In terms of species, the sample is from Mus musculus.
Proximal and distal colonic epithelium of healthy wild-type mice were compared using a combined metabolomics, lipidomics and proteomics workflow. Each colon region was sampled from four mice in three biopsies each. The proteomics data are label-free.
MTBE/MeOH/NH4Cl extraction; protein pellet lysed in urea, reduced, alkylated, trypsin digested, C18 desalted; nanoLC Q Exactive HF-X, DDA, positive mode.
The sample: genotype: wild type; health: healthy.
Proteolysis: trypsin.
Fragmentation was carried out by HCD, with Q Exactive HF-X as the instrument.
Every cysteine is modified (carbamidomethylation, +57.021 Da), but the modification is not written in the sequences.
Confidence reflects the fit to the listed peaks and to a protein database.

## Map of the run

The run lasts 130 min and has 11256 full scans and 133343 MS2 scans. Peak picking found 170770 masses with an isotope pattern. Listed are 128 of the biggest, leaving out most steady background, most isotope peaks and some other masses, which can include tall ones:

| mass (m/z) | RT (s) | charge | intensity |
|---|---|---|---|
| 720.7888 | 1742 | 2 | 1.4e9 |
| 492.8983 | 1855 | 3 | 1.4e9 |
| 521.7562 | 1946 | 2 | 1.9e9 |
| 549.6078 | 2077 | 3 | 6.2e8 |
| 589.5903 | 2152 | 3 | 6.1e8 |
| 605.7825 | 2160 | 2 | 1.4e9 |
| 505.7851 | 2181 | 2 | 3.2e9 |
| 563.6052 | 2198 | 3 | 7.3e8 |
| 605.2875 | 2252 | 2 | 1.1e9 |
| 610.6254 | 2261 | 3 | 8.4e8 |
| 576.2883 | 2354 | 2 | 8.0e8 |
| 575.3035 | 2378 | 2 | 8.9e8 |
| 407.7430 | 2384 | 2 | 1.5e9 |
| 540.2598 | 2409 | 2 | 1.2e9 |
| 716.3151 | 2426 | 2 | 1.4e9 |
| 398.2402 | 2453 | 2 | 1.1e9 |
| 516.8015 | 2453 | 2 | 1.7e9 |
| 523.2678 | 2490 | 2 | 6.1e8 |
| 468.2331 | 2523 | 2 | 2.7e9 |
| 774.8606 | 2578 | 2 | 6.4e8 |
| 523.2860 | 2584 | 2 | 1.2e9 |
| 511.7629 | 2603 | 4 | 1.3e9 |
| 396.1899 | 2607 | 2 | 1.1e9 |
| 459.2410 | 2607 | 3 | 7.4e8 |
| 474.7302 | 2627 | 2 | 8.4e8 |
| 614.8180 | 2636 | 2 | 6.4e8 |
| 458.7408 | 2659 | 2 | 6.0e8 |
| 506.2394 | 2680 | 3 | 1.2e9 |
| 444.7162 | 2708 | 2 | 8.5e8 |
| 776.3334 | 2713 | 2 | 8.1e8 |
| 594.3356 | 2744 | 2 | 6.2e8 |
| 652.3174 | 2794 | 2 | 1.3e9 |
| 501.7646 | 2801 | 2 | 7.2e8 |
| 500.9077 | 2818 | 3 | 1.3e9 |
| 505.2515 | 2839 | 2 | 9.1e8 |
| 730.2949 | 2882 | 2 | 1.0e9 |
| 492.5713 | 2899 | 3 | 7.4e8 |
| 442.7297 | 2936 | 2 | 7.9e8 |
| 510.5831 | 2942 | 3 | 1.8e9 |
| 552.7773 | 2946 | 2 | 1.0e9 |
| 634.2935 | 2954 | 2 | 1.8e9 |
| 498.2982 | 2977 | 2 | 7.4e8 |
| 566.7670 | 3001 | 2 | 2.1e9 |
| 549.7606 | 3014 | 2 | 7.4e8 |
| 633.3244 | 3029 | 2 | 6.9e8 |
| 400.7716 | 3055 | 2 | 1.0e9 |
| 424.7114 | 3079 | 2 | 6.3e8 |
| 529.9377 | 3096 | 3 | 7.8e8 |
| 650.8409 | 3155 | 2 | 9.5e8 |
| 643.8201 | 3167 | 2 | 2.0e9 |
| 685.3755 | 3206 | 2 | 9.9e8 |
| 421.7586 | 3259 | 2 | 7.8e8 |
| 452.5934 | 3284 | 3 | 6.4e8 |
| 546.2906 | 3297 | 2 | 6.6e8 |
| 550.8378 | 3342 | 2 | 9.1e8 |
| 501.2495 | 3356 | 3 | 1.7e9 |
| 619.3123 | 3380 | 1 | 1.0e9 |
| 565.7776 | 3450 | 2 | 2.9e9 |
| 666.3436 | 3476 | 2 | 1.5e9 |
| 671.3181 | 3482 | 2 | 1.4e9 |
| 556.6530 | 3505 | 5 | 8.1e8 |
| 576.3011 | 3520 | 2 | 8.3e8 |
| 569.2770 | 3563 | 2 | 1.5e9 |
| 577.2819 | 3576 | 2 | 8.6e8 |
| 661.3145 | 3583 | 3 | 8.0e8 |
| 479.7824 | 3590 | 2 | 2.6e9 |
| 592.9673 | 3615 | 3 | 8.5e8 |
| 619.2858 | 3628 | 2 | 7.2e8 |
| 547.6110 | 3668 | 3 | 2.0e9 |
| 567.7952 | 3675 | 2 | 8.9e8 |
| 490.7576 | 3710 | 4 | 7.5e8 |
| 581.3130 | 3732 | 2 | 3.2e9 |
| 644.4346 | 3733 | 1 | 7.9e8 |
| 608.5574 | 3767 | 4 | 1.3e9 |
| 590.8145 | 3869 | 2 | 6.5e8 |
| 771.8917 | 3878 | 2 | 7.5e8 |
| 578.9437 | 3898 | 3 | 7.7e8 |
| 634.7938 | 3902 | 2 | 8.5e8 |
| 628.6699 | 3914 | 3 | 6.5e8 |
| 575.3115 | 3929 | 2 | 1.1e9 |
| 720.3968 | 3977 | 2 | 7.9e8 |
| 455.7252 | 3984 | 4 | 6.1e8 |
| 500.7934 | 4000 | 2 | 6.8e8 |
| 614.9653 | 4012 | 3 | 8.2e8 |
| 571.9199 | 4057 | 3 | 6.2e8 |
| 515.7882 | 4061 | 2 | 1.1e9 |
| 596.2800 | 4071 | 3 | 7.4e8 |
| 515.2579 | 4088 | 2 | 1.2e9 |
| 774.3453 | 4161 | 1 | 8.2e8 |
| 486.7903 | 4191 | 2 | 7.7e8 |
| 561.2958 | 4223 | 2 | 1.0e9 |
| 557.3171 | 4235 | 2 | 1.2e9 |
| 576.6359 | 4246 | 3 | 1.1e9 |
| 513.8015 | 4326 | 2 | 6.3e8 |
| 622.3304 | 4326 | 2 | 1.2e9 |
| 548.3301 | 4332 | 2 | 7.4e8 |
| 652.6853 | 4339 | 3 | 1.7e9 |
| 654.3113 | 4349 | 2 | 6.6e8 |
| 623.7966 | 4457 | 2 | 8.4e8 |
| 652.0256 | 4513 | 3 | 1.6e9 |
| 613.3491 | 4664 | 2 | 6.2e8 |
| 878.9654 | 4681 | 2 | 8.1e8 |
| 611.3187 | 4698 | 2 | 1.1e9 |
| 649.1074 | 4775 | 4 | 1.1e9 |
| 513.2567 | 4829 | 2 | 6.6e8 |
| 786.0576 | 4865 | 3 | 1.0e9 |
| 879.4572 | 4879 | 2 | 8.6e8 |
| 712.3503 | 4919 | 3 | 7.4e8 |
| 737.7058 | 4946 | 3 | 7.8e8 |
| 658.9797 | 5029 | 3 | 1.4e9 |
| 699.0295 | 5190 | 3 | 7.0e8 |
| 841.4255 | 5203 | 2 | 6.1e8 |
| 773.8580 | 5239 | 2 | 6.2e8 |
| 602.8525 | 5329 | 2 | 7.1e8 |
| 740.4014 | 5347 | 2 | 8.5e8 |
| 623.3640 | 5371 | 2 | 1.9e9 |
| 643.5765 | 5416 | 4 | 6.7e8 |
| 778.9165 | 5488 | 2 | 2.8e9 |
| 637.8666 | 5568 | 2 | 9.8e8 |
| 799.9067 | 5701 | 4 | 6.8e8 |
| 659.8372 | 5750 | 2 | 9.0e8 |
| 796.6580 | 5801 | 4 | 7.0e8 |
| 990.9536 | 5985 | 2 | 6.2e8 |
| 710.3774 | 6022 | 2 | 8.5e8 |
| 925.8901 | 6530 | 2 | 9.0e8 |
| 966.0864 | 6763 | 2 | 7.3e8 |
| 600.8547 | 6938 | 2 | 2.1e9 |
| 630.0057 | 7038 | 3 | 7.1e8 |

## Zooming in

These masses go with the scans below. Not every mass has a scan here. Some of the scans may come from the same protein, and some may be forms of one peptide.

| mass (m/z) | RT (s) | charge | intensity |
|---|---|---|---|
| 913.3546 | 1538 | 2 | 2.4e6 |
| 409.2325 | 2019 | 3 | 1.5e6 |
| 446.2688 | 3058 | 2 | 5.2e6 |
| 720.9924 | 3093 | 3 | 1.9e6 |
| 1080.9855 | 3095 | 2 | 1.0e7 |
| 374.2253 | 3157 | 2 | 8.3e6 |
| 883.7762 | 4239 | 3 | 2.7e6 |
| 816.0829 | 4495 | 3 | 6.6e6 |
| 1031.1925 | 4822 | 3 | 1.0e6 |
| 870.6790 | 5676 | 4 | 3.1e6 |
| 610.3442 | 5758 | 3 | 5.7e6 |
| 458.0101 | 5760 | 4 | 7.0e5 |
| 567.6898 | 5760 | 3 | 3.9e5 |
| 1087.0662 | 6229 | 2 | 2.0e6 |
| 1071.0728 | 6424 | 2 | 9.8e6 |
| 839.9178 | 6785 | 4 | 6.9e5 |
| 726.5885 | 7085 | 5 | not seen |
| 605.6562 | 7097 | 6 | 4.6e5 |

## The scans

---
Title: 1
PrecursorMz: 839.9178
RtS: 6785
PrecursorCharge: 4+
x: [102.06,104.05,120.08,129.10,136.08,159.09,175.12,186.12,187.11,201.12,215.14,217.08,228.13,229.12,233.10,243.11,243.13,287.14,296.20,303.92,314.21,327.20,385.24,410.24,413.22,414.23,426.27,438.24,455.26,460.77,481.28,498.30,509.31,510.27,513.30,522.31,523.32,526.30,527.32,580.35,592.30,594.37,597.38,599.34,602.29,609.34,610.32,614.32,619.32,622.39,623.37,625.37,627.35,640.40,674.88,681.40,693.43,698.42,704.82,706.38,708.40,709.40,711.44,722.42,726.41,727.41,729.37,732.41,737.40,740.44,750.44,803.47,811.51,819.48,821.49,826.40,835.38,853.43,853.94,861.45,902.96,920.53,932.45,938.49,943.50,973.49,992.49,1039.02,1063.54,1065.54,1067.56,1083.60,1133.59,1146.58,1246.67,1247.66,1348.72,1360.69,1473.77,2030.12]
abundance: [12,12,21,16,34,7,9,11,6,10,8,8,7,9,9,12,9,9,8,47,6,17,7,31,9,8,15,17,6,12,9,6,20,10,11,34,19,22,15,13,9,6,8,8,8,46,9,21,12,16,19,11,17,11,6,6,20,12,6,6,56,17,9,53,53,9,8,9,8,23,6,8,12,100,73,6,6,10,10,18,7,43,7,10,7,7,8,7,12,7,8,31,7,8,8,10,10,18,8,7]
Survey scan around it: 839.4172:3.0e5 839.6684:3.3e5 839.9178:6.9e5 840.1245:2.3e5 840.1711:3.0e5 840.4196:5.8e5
What each peak is: y1 +R 175.12, y4 +PHL 522.31, y5 +T 623.37, y6 +V 722.42, y7 +P 819.48, y7++ 410.24, y8 +T 920.53, y8++ 460.77, y9 +Y 1083.60, y10 +Y 1246.67, y11 +N 1360.69, y12 +I 1473.77, y12++ 737.40, y14++ +TM 853.43, y16++ +AV 938.49, y20++ 1146.58, b2 +GK 186.12, b6 619.32, b7 +L 732.41, b8 +E 861.45, b9 +M 992.49, b10 +A 1063.54, b13++ +SEE 704.82, b6-NH3 602.29, b18-H2O++ 932.45, SQA internal 287.14, Imm-E 102.06, Imm-M 104.05, Imm-F 120.08, Imm-Y 136.08, y10 13C 1247.66
Putative IDs:
* GKSQAFLEMASEEAAVTMINYYTPVTPHLR selected as M+2 [high]

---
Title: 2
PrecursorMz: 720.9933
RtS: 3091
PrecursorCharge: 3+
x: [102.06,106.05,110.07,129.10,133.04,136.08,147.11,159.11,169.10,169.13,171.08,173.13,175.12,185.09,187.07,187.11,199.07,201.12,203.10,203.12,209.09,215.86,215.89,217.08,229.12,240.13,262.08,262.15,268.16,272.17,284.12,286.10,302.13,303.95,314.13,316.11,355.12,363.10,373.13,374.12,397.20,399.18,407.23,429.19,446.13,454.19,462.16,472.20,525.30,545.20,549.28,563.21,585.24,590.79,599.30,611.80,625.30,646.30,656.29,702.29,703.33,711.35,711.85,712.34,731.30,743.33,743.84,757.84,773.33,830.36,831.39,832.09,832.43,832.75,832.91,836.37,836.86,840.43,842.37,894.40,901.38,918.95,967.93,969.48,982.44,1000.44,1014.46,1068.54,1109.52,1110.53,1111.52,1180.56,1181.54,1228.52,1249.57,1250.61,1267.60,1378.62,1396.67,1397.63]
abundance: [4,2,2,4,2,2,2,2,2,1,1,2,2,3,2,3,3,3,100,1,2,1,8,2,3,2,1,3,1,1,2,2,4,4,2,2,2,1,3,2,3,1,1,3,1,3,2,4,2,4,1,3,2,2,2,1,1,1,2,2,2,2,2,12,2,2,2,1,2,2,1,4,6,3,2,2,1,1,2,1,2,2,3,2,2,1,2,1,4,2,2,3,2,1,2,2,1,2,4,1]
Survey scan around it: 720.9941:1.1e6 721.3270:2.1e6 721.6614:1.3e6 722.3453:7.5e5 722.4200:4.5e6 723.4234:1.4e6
What each peak is: y1 +S 106.05, y2 +P 203.10, b2 +VS 187.11, b3 +D 302.13, b4 +C 462.16, b5 +T 563.21, b7 +PA 731.30, b8 +V 830.36, b14++ 743.33, b16++ +AD 836.37, y2-H2O 185.09, y3-H2O 314.13, y5-H2O 472.20, b2-H2O 169.10, b3-H2O 284.12, b5-H2O 545.20, a2 159.11, DA internal 187.07, SE-H2O internal 199.07, VE-CO internal 201.12, SE internal 217.08, VE internal 229.12, CT internal 262.08, PAV internal 268.16, SDC internal 363.10, DADA internal 373.13, PAVE internal 397.20, PVSD internal 399.18, PAVEK internal 525.30, PVSDAD internal 585.24, Imm-E 102.06, Imm-C(cam) 133.04
Putative IDs:
* VSDCTPAVEKPVSDADASEPS [fairly high]

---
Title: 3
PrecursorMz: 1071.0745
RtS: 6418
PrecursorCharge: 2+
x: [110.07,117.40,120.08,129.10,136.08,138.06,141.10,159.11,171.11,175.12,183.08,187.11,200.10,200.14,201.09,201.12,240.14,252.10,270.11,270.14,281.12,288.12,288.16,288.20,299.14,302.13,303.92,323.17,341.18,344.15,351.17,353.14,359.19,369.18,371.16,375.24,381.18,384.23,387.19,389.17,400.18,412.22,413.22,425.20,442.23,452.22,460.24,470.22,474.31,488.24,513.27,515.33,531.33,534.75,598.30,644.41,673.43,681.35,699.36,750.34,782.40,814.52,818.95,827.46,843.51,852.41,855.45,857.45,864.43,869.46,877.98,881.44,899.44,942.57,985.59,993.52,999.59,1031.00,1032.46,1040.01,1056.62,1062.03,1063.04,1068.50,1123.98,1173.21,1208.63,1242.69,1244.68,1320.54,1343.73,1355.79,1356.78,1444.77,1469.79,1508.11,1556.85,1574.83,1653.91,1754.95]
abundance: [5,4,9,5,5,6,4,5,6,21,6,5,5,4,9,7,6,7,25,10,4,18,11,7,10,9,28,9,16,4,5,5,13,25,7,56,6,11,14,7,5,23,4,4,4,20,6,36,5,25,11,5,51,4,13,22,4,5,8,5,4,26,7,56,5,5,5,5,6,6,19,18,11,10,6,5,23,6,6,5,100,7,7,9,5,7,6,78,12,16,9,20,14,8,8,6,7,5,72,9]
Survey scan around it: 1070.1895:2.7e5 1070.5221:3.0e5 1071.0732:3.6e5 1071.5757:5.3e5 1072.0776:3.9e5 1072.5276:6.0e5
What each peak is: y1 +R 175.12, y2 +I 288.20, y3 +S 375.24, y4 +V 474.31, y5 +G 531.33, y6 +L 644.41, y8 +GL 814.52, y9 +Q 942.57, y10 +G 999.59, y11 +G 1056.62, y12 +W 1242.69, y13 +L 1355.79, y15 +SN 1556.85, y16 +P 1653.91, y16++ 827.46, y17 +T 1754.95, y17++ 877.98, b2 +EA 201.09, b3 +S 288.12, b4 +V 387.19, b5 +T 488.24, y16-NH3++ 818.95, y17-NH3++ 869.46, b2-H2O 183.08, b3-H2O 270.11, b4-H2O 369.18, b5-H2O 470.22, b9-H2O 881.44, b10-NH3 1068.50, a4 359.19, a5 460.24, SV-CO internal 159.11, GL internal 171.11, SV internal 187.11, VT internal 201.12, SVT-H2O internal 270.14, PSN-H2O internal 281.12, SVT internal 288.16, PSN internal 299.14, TPSN internal 400.18, PSNL internal 412.22, PSNLW internal 598.30
Putative IDs:
* EASVTPSNLWGGQGLLGVSIR [high]

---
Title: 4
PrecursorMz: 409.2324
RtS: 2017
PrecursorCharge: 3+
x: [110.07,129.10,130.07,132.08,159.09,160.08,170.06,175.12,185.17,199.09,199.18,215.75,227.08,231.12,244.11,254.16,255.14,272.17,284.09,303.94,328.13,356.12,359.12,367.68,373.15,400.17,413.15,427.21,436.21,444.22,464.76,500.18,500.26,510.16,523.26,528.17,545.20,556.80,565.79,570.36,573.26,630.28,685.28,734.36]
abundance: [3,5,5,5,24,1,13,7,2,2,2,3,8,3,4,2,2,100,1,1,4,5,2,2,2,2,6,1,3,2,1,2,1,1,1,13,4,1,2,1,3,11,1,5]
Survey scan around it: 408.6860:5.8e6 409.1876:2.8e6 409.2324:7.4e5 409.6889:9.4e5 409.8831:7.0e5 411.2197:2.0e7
What each peak is: y1 +R 175.12, y4 +FNS 523.26, y6 +PN 734.36, y6++ 367.68, y7++ +H 436.21, y8++ +K 500.26, y9++ +I 556.80, y7-H2O++ 427.21, a2 199.18, Imm-H 110.07
Putative IDs:
* IIKHPNFNSR [fairly high]

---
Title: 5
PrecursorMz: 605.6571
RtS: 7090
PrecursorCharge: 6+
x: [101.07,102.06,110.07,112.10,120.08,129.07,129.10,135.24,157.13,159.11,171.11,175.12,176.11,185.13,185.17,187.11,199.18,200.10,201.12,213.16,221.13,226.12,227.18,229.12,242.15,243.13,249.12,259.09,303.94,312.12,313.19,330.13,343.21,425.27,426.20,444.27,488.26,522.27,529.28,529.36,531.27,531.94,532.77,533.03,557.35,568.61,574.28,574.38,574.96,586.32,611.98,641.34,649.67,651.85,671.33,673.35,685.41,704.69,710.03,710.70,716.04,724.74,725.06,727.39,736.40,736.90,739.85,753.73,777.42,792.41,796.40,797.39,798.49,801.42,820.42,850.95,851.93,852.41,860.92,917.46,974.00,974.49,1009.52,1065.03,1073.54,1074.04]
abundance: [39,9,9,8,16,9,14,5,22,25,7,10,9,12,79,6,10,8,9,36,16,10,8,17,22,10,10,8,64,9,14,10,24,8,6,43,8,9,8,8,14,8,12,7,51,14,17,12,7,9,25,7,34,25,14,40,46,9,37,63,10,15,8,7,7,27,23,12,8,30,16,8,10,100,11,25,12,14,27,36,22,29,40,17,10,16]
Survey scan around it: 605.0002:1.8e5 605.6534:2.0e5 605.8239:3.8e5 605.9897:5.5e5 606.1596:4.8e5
What each peak is: y1 +R 175.12, y3 +HL 425.27, y8++ 488.26, y11++ +NHD 671.33, y12++ +H 739.85, y13++ +L 796.40, y13+++ 531.27, y14++ +E 860.92, y14+++ 574.28, y15++ +I 917.46, y15+++ 611.98, y16++ +L 974.00, y16+++ 649.67, y17++ +A 1009.52, y17+++ 673.35, y18++ +Q 1073.54, y18+++ 716.04, y19+++ +I 753.73, y20+++ +A 777.42, y21+++ +E 820.42, b4 444.27, b5 +I 557.35, b6 +Q 685.41, b6++ 343.21, b7 +L 798.49, y14-H2O++ 851.93, y14-NH3++ 852.41, y18-NH3++ 1065.03, b12-H2O++ 641.34, a5 529.36, EEA-H2O internal 312.12, AIQ internal 313.19, EEA internal 330.13, Imm-Q 101.07, Imm-E 102.06, Imm-H 110.07, y18++ 13C 1074.04
Putative IDs:
* KMALIQLGSVEEAIQALIELHNHDLGENHHLR [high]

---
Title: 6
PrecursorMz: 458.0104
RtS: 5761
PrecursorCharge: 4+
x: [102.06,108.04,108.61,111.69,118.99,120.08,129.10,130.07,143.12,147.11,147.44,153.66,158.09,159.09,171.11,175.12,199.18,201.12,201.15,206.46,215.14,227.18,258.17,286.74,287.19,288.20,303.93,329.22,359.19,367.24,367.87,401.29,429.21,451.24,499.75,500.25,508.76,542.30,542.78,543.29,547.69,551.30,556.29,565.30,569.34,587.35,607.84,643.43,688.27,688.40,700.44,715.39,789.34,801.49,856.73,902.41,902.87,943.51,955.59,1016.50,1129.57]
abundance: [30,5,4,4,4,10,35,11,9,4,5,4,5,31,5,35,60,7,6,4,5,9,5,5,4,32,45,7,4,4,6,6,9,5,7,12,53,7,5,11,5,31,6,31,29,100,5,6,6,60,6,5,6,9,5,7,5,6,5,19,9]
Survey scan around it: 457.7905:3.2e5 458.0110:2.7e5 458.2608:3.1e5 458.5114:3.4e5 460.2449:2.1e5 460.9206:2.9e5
What each peak is: y1 +R 175.12, y2 +I 288.20, y3 +L 401.29, y3++ 201.15, y5 +EG 587.35, y6 +I 700.44, b3 +KVT 329.22, b6 +KEE 715.39, b7++ +W 451.24, b8 +D 1016.50, b8++ 508.76, b9 +I 1129.57, b9++ 565.30, y1-NH3 158.09, b8-H2O++ 499.75, b8-NH3++ 500.25, b9-H2O++ 556.29, GL-CO internal 143.12, GL internal 171.11, II-CO internal 199.18, VT internal 201.12, II internal 227.18, Imm-E 102.06, Imm-W 159.09
Putative IDs:
* KVTKEEWDIIEGLIR [high]

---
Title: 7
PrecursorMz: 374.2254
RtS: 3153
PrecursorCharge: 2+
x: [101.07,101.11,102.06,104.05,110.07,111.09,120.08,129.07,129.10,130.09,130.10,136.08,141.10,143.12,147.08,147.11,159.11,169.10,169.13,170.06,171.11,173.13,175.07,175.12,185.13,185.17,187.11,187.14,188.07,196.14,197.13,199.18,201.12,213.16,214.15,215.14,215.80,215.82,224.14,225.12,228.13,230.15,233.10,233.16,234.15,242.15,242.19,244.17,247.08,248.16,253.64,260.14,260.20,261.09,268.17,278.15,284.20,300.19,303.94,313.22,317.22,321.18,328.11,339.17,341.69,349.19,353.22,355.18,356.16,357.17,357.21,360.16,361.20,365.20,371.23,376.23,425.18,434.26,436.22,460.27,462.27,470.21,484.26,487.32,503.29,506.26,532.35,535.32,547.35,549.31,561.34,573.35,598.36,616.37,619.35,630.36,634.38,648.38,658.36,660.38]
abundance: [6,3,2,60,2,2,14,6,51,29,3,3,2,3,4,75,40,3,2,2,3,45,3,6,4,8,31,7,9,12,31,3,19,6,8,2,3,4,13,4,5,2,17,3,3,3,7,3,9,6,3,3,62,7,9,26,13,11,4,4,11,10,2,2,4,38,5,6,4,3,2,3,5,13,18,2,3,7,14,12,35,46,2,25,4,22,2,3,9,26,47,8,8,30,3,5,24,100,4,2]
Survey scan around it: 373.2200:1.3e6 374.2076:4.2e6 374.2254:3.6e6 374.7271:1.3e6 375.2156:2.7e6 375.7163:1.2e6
What each peak is: y1 +K 147.11, y2 +M 278.15, y3 +A 349.19, y4 +I 462.27, y5 +V 561.34, y6 +S 648.38, b2 +VS 187.11, y1-H2O 129.10, y1-NH3 130.09, y2-H2O 260.14, y6-H2O 630.36, b2-H2O 169.10, b3-H2O 268.17, a2 159.11, VIA internal 284.20, SVI internal 300.19, SVIA internal 371.23, Imm-K 101.11, Imm-M 104.05, y1-H2O 13C 130.10
Putative IDs:
* VSVIAMK [high]

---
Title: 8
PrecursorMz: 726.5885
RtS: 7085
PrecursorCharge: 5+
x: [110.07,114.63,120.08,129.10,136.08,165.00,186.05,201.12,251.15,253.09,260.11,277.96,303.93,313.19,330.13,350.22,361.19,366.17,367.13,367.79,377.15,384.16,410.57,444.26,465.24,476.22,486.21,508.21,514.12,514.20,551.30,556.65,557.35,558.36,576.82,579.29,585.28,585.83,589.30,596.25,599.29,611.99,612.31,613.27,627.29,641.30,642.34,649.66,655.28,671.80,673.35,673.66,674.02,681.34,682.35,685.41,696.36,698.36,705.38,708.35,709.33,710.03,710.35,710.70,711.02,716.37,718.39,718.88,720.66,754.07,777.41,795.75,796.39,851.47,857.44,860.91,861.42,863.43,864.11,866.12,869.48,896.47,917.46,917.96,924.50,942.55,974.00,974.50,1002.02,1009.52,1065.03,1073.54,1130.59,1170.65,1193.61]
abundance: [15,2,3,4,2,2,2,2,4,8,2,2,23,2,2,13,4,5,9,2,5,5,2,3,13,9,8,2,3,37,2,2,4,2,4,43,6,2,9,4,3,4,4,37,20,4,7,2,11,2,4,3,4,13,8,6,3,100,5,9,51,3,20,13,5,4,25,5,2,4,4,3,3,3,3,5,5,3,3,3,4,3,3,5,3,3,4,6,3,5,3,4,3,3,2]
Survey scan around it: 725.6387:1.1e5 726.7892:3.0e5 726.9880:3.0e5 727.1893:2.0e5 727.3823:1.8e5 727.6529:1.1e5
The same neutral mass as scan 5, at another charge and at about the same time. Shared peaks include that scan's y15++, y15+++, y16++, y16+++, y17++, y17+++, y18++ and y20+++.
What each peak is: y13++ 796.39, y14++ +E 860.91, y15++ +I 917.46, y15+++ 611.99, y16++ +L 974.00, y16+++ 649.66, y17++ +A 1009.52, y17+++ 673.35, y18++ +Q 1073.54, y20+++ +AI 777.41, y22+++ +EE 863.43, y23+++ +V 896.47, b4 444.26, b5 +I 557.35, b6 +Q 685.41, b9 +LGS 942.55, b11 +VE 1170.65, b11++ 585.83, y18-NH3++ 1065.03, b11-H2O++ 576.82, Imm-H 110.07, y15++ 13C 917.96, y16++ 13C 974.50
Putative IDs:
* KMALIQLGSVEEAIQALIELHNHDLGENHHLR [fairly high]

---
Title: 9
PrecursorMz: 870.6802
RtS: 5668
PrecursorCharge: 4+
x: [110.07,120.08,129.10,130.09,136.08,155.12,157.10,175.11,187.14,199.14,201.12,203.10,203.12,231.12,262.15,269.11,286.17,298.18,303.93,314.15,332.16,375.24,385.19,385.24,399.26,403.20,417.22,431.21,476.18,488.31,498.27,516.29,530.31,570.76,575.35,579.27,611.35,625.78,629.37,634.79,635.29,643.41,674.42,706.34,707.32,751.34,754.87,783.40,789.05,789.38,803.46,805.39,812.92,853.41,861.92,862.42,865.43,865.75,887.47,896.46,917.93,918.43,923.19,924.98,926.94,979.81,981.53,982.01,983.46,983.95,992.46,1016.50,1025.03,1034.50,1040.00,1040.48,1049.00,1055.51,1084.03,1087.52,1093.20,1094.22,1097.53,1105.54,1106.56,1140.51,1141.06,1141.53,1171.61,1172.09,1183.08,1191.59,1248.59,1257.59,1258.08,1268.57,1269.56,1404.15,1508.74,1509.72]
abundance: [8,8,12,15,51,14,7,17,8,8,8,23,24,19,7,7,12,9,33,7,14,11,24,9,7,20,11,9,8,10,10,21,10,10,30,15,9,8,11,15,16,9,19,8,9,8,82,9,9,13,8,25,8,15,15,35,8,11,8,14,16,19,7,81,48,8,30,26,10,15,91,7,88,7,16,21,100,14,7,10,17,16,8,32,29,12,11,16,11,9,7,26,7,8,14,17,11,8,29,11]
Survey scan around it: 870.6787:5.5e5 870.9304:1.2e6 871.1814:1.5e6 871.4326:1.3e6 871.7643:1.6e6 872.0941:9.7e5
What each peak is: y2 +SR 262.15, y3 +I 375.24, y5 +SL 575.35, y6 +V 674.42, y7 +E 803.46, y15++ 896.46, y16++ +G 924.98, y17++ +I 981.53, y18++ +S 1025.03, y19++ +Y 1106.56, y27+++ 1055.51, y28+++ +I 1093.20, b2 +TT 203.10, b4 +ID 431.21, b10 1140.51, b10++ 570.76, b11 +Q 1268.57, b11++ 634.79, b22++ 1257.59, y15-H2O++ 887.47, y18-NH3++ 1016.50, b3-H2O 298.18, b11-H2O++ 625.78, b12-H2O++ 707.32, b22-H2O++ 1248.59, a2 175.11, Imm-H 110.07, Imm-Y 136.08, b11++ 13C 635.29
Putative IDs:
* TTIDLTHEDNQYSIGNLRPDTEYEVSLISR [high]
Likely interfering peptide: VMTAILMENTPGSENHEDIELLR/3 at m/z 871.43, with b2 231.12, b3 332.16, b4 403.20, b6 629.37, y5 643.41, y13 1508.74

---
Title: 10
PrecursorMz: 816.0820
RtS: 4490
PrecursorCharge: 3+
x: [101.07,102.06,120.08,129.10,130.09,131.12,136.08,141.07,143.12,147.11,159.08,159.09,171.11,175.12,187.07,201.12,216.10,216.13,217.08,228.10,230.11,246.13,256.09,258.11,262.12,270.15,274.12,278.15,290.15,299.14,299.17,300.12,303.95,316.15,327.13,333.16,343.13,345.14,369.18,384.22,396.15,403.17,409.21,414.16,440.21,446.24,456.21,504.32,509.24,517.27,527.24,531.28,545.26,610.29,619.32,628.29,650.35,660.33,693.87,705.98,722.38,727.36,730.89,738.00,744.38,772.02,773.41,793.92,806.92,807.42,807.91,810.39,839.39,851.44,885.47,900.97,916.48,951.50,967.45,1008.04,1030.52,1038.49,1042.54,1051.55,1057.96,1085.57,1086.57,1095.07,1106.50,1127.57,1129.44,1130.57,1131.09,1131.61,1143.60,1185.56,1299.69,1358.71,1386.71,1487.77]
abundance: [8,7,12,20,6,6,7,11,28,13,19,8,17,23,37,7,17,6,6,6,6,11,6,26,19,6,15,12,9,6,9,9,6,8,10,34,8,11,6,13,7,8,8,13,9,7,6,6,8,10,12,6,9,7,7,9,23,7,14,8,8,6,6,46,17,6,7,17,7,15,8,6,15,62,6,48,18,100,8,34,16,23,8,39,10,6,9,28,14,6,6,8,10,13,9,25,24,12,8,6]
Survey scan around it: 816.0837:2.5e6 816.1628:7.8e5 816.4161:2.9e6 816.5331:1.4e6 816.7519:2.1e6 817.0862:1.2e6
What each peak is: y1 +R 175.12, y2 +D 290.15, y7++ 409.21, y8 +V 916.48, y10 +SK 1131.61, y12 +PA 1299.69, y12++ 650.35, y13++ +S 693.87, y14 +T 1487.77, y14++ 744.38, y15++ +V 793.92, y16++ +D 851.44, y17++ +V 900.97, y18++ +T 951.50, y19++ +L 1008.04, y20++ +S 1051.55, y21++ +S 1095.07, b2 +AD 187.07, b3 +A 258.11, b4 +S 345.14, b6 +SL 545.26, y20-H2O++ 1042.54, b4-H2O 327.13, b5-H2O 414.16, b6-H2O 527.24, b7-H2O 628.29, b8-H2O 727.36, b23-H2O++ 1127.57, a2 159.08, a3 230.11, a6 517.27, SL internal 201.12, SK internal 216.13, TVD internal 316.15, PASK internal 384.22, Imm-E 102.06
Putative IDs:
* ADASSLTVDVTSPASKVPTTVEDR [high]

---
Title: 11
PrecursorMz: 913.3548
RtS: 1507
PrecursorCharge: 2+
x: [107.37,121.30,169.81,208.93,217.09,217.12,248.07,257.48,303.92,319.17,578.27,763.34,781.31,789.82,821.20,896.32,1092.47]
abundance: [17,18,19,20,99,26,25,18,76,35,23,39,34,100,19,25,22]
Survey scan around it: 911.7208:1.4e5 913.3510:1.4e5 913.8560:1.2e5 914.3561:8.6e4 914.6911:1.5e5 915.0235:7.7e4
What each peak is: y3 +SGR 319.17, y5 +CV 578.27, y7 +GQ 763.34, y10 +SNQ 1092.47, y14++ 789.82, b2 +SC 248.07, y14-NH3++ 781.31
Putative IDs:
* SCPNDCSNQGQCVSGR [fairly high]

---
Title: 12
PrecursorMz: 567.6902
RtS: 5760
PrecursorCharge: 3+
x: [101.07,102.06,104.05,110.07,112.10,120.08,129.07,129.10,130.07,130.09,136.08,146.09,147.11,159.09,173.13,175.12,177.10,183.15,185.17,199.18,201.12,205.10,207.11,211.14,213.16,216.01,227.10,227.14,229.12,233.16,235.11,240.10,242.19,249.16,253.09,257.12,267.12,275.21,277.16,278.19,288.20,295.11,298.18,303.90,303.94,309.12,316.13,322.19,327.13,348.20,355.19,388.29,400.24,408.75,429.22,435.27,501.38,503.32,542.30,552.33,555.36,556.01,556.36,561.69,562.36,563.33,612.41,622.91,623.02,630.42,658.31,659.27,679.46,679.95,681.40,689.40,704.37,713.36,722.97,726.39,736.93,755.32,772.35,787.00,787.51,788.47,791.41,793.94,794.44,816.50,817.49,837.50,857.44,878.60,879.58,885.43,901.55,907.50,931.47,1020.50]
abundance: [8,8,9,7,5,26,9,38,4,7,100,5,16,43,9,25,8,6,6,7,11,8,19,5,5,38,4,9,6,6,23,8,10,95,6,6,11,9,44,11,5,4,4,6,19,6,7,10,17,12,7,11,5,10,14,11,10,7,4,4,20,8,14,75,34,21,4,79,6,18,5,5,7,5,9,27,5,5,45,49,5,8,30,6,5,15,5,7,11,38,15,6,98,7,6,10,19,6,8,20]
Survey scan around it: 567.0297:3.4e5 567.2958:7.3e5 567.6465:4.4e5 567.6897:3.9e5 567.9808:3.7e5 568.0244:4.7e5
What each peak is: y1 +R 175.12, y5 555.36, y5++ 278.19, y8 +PII 878.60, y11++ +PLR 622.91, y12++ +L 679.46, y13++ +S 722.97, y14++ +Q 787.00, b2 +QQ 257.12, b2-NH3 240.10, b3-NH3 327.13, a1 101.07, precursor-H2O+++ 561.69
Putative IDs:
* QQSLPLRPIIPLVAR [high]
Likely interfering peptide: LYMYQLFR/2 at m/z 567.30, with b2 277.16, y2 322.19, y3 435.27, y4 563.33, y5 726.39, y6 857.44, y7 1020.50

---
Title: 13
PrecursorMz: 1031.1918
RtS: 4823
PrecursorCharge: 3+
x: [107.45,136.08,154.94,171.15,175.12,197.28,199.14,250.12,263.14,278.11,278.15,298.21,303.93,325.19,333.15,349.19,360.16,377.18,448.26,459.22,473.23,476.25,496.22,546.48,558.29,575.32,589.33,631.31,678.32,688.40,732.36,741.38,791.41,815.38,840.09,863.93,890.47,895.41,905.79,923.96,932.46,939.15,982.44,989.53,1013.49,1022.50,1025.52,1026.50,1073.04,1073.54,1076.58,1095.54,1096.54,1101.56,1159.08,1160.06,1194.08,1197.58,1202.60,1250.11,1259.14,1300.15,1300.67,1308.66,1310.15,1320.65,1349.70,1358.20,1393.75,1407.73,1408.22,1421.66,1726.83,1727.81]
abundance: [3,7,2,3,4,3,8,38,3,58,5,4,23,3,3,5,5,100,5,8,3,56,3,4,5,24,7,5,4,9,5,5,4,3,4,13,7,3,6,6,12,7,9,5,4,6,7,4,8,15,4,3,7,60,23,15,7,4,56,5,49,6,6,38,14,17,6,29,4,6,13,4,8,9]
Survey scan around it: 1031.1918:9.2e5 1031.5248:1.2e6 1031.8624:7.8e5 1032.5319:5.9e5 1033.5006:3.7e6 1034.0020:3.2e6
What each peak is: y1 +R 175.12, y7 631.31, y8 +T 732.36, y9 +Y 895.41, y10 +S 982.44, y11 +I 1095.54, y13 +PQ 1320.65, y17 1726.83, y17++ 863.93, y18++ +H 932.46, y21++ +PAL 1073.04, y22++ +G 1101.56, y23++ +D 1159.08, y24++ +S 1202.60, y25++ +L 1259.14, y26++ +V 1308.66, y27++ +V 1358.20, y27+++ 905.79, y28++ +V 1407.73, b2 +NY 278.11, b3 +V 377.18, b4 +V 476.25, b5 +V 575.32, b6 +L 688.40, b8 +SD 890.47, y18-NH3++ 923.96, y24-NH3++ 1194.08, y25-H2O++ 1250.11, y26-NH3++ 1300.15, y27-NH3++ 1349.70, b3-NH3 360.16, b4-NH3 459.22, b5-NH3 558.29, a2 250.12, a3 349.19, a4 448.26, precursor-NH3+++ 1025.52, VV-CO internal 171.15, VV internal 199.14, YV internal 263.14, VVV internal 298.21, Imm-Y 136.08, y21++ 13C 1073.54, y28++ 13C 1408.22
Putative IDs:
* NYVVVLSDGPALHPAHTPQISYTGPSASGR [high]

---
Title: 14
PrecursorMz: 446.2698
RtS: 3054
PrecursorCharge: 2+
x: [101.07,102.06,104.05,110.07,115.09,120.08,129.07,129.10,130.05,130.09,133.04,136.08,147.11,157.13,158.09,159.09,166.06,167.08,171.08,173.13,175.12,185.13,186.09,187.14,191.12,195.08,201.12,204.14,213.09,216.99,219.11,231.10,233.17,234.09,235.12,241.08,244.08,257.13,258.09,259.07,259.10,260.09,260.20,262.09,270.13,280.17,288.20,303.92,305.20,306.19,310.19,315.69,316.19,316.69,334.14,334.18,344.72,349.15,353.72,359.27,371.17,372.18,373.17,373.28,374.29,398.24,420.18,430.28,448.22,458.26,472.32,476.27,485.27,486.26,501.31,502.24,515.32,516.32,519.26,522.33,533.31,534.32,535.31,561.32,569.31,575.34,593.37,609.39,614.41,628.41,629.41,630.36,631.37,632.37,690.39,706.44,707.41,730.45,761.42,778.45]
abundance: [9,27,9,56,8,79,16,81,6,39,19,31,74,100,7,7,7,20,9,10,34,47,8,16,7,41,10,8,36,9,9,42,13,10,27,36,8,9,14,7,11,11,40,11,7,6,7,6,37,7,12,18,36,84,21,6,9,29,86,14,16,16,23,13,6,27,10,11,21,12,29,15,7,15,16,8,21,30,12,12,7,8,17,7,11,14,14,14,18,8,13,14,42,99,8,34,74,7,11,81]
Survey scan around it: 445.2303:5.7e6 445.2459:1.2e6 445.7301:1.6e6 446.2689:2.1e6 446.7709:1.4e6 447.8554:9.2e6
What each peak is: y1 +K 147.11, y2 +I 260.20, y3 +V 359.27, y4 +Y 522.33, y5 +A 593.37, y6 +N 707.41, y7 +A 778.45, b2 +IA 185.13, y1-H2O 129.10, y1-NH3 130.09, y6-NH3 690.39, y7-NH3 761.42, a2 157.13, ANA internal 257.13, NAY internal 349.15, NAYV internal 448.22, Imm-Y 136.08
Putative IDs:
* IANAYVIK [high]

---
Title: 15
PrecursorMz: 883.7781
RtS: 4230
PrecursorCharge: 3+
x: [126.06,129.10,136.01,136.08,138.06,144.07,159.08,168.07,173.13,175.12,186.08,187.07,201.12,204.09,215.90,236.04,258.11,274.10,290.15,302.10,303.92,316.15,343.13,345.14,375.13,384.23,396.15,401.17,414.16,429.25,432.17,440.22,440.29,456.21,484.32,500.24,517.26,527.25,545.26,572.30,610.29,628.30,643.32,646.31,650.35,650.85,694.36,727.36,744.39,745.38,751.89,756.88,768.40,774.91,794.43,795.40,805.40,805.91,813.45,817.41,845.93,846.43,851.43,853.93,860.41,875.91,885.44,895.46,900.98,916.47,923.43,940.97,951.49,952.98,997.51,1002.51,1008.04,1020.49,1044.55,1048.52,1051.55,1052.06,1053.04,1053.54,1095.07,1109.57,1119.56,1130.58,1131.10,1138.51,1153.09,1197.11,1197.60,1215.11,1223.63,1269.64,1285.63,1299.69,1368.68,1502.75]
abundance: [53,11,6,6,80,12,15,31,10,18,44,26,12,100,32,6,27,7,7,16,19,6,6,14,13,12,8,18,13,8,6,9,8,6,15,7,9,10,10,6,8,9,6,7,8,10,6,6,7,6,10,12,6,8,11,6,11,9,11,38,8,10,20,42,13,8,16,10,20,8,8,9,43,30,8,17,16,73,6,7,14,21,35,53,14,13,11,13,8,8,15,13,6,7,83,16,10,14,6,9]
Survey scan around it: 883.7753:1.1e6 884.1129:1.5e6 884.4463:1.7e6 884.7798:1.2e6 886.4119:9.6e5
What each peak is: y1 +R 175.12, y2 +D 290.15, y7 817.41, y8 +V 916.47, y9 +K 1044.55, y12 +PAS 1299.69, y12++ 650.35, y14++ +TS 744.39, y16++ +DV 851.43, y17++ +V 900.98, y18++ +T 951.49, y19++ +L 1008.04, y20++ +S 1051.55, y21++ +S 1095.07, y22++ +A 1130.58, b2 +AD 187.07, b3 +A 258.11, b4 +S 345.14, b5 +S 432.17, b6 +L 545.26, b7 +T 646.31, b8 +V 745.38, b9 +D 860.41, y4-H2O 500.24, b5-H2O 414.16, b6-H2O 527.25, b7-H2O 628.30, b8-H2O 727.36, b16-H2O++ 756.88, a2 159.08, a6 517.26, ox HexNAc fragment 138.06, ox HexNAc fragment 144.07, ox HexNAc-2H2O 168.07, ox HexNAc-H2O 186.08, ox HexNAc 204.09, Y0++ 1223.63, SL-CO internal 173.13, SL internal 201.12, DAS internal 274.10, TVD internal 316.15, PASK internal 384.23, y12++ 13C 650.85, y20++ 13C 1052.06
Putative IDs:
* ADASSLTVDVTSPASKVPTTVEDR and O-linked sugar of composition HexNAc1 (+203.079 Da), position not fixed by the fragments [fairly high]

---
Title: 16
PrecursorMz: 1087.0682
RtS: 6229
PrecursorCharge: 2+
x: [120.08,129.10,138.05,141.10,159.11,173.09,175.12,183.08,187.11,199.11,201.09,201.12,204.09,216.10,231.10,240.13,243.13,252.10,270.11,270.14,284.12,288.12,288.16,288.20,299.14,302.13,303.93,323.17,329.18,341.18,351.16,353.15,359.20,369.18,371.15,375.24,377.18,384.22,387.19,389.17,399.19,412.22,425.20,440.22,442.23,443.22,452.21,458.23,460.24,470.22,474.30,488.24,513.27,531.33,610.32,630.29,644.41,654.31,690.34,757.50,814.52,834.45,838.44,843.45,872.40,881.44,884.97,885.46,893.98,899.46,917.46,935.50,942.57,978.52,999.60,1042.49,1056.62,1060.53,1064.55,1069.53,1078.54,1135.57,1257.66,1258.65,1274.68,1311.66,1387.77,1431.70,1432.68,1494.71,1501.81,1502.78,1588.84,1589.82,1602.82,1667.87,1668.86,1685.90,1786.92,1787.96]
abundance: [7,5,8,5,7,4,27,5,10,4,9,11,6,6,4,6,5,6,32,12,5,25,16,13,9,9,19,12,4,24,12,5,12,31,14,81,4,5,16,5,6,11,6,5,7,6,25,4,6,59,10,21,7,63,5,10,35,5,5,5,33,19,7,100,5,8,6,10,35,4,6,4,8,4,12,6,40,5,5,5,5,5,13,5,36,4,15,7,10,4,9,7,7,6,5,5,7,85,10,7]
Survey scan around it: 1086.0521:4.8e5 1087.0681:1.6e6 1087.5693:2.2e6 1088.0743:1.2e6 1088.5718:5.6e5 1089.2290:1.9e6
Against scan 3, the neutral mass is about 31.99 Da heavier. The peaks in common include scan 3's y3, y4, y5, y6, y8, y9, y10 and y11. Moved by the same mass, divided by the ion's charge: that scan's y12 to 1274.68, y13 to 1387.77, y15 to 1588.84, y16 to 1685.90, y16++ to 843.45.
What each peak is: y1 +R 175.12, y2 +I 288.20, y3 +S 375.24, y4 +V 474.30, y5 +G 531.33, y6 +L 644.41, y7 +L 757.50, y8 +G 814.52, y9 +Q 942.57, y10 +G 999.60, y11 +G 1056.62, y12 +W(diox) 1274.68, y13 +L 1387.77, y14 +N 1501.81, y15 +S 1588.84, y16 +P 1685.90, y16++ 843.45, y17++ +T 893.98, b2 +EA 201.09, b3 +S 288.12, b4 +V 387.19, b5 +T 488.24, b9 899.46, y12-NH3 1257.66, y16-H2O 1667.87, y16-NH3 1668.86, y16-H2O++ 834.45, y17-H2O++ 884.97, y17-NH3++ 885.46, y19-NH3++ 978.52, b2-H2O 183.08, b3-H2O 270.11, b4-H2O 369.18, b5-H2O 470.22, b7-H2O 654.31, b9-H2O 881.44, a2 173.09, a4 359.20, a5 460.24, SV-CO internal 159.11, SV internal 187.11, TP internal 199.11, VT internal 201.12, SVT-H2O internal 270.14, SVT internal 288.16, PSN internal 299.14, PSNL internal 412.22, PSNLW(diox) internal 630.29
Putative IDs:
* EASVTPSNLW(diox)GGQGLLGVSIR [fairly high]

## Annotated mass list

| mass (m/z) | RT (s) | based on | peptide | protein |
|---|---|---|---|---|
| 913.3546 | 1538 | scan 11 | SCPNDCSNQGQCVSGR | Tnc |
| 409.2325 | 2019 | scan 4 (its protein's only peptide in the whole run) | IIKHPNFNSR | Try4 (or a close relative) (rests on one peptide) |
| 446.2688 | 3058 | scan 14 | IANAYVIK | Rmdn1 |
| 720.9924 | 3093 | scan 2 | VSDCTPAVEKPVSDADASEPS | Gorasp2 |
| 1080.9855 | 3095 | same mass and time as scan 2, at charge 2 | VSDCTPAVEKPVSDADASEPS | Gorasp2 |
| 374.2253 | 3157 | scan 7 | VSVIAMK | Tnc |
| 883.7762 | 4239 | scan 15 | ADASSLTVDVTSPASKVPTTVEDR, carrying O-linked sugar of composition HexNAc1 (+203.079 Da) at an undetermined site | Gorasp2 |
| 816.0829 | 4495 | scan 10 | ADASSLTVDVTSPASKVPTTVEDR | Gorasp2 |
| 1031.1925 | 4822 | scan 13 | NYVVVLSDGPALHPAHTPQISYTGPSASGR | Nck2 |
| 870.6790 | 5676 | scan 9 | TTIDLTHEDNQYSIGNLRPDTEYEVSLISR | Tnc |
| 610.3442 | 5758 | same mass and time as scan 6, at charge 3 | KVTKEEWDIIEGLIR | Decr1 |
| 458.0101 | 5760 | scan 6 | KVTKEEWDIIEGLIR | Decr1 |
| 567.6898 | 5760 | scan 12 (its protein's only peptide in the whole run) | QQSLPLRPIIPLVAR | Tbc1d22b (rests on one peptide) |
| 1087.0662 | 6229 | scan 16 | EASVTPSNLW(diox)GGQGLLGVSIR | Gorasp2 |
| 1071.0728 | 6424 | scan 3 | EASVTPSNLWGGQGLLGVSIR | Gorasp2 |
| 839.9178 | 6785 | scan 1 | GKSQAFLEMASEEAAVTMINYYTPVTPHLR selected as M+2 | Ptbp3 |
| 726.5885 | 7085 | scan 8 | KMALIQLGSVEEAIQALIELHNHDLGENHHLR | Ptbp3 |
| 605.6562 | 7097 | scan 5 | KMALIQLGSVEEAIQALIELHNHDLGENHHLR | Ptbp3 |

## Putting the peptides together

- Scans 1, 5 and 8: 2 peptides of Polypyrimidine tract-binding protein 3 (Ptbp3, Q8BHD7). These scans cover residues 64-93 and 484-515 of its 523 residues.
- Scans 2, 3, 10, 15 and 16: 3 peptides of Golgi reassembly-stacking protein 2 (Gorasp2, Q99JX3). These scans cover residues 81-101 and 407-451 of its 451 residues.
- Scans 7, 9 and 11: 3 peptides of Tenascin (Tnc, Q80YX1). These scans cover residues 593-608, 847-876 and 1686-1692 of its 2110 residues.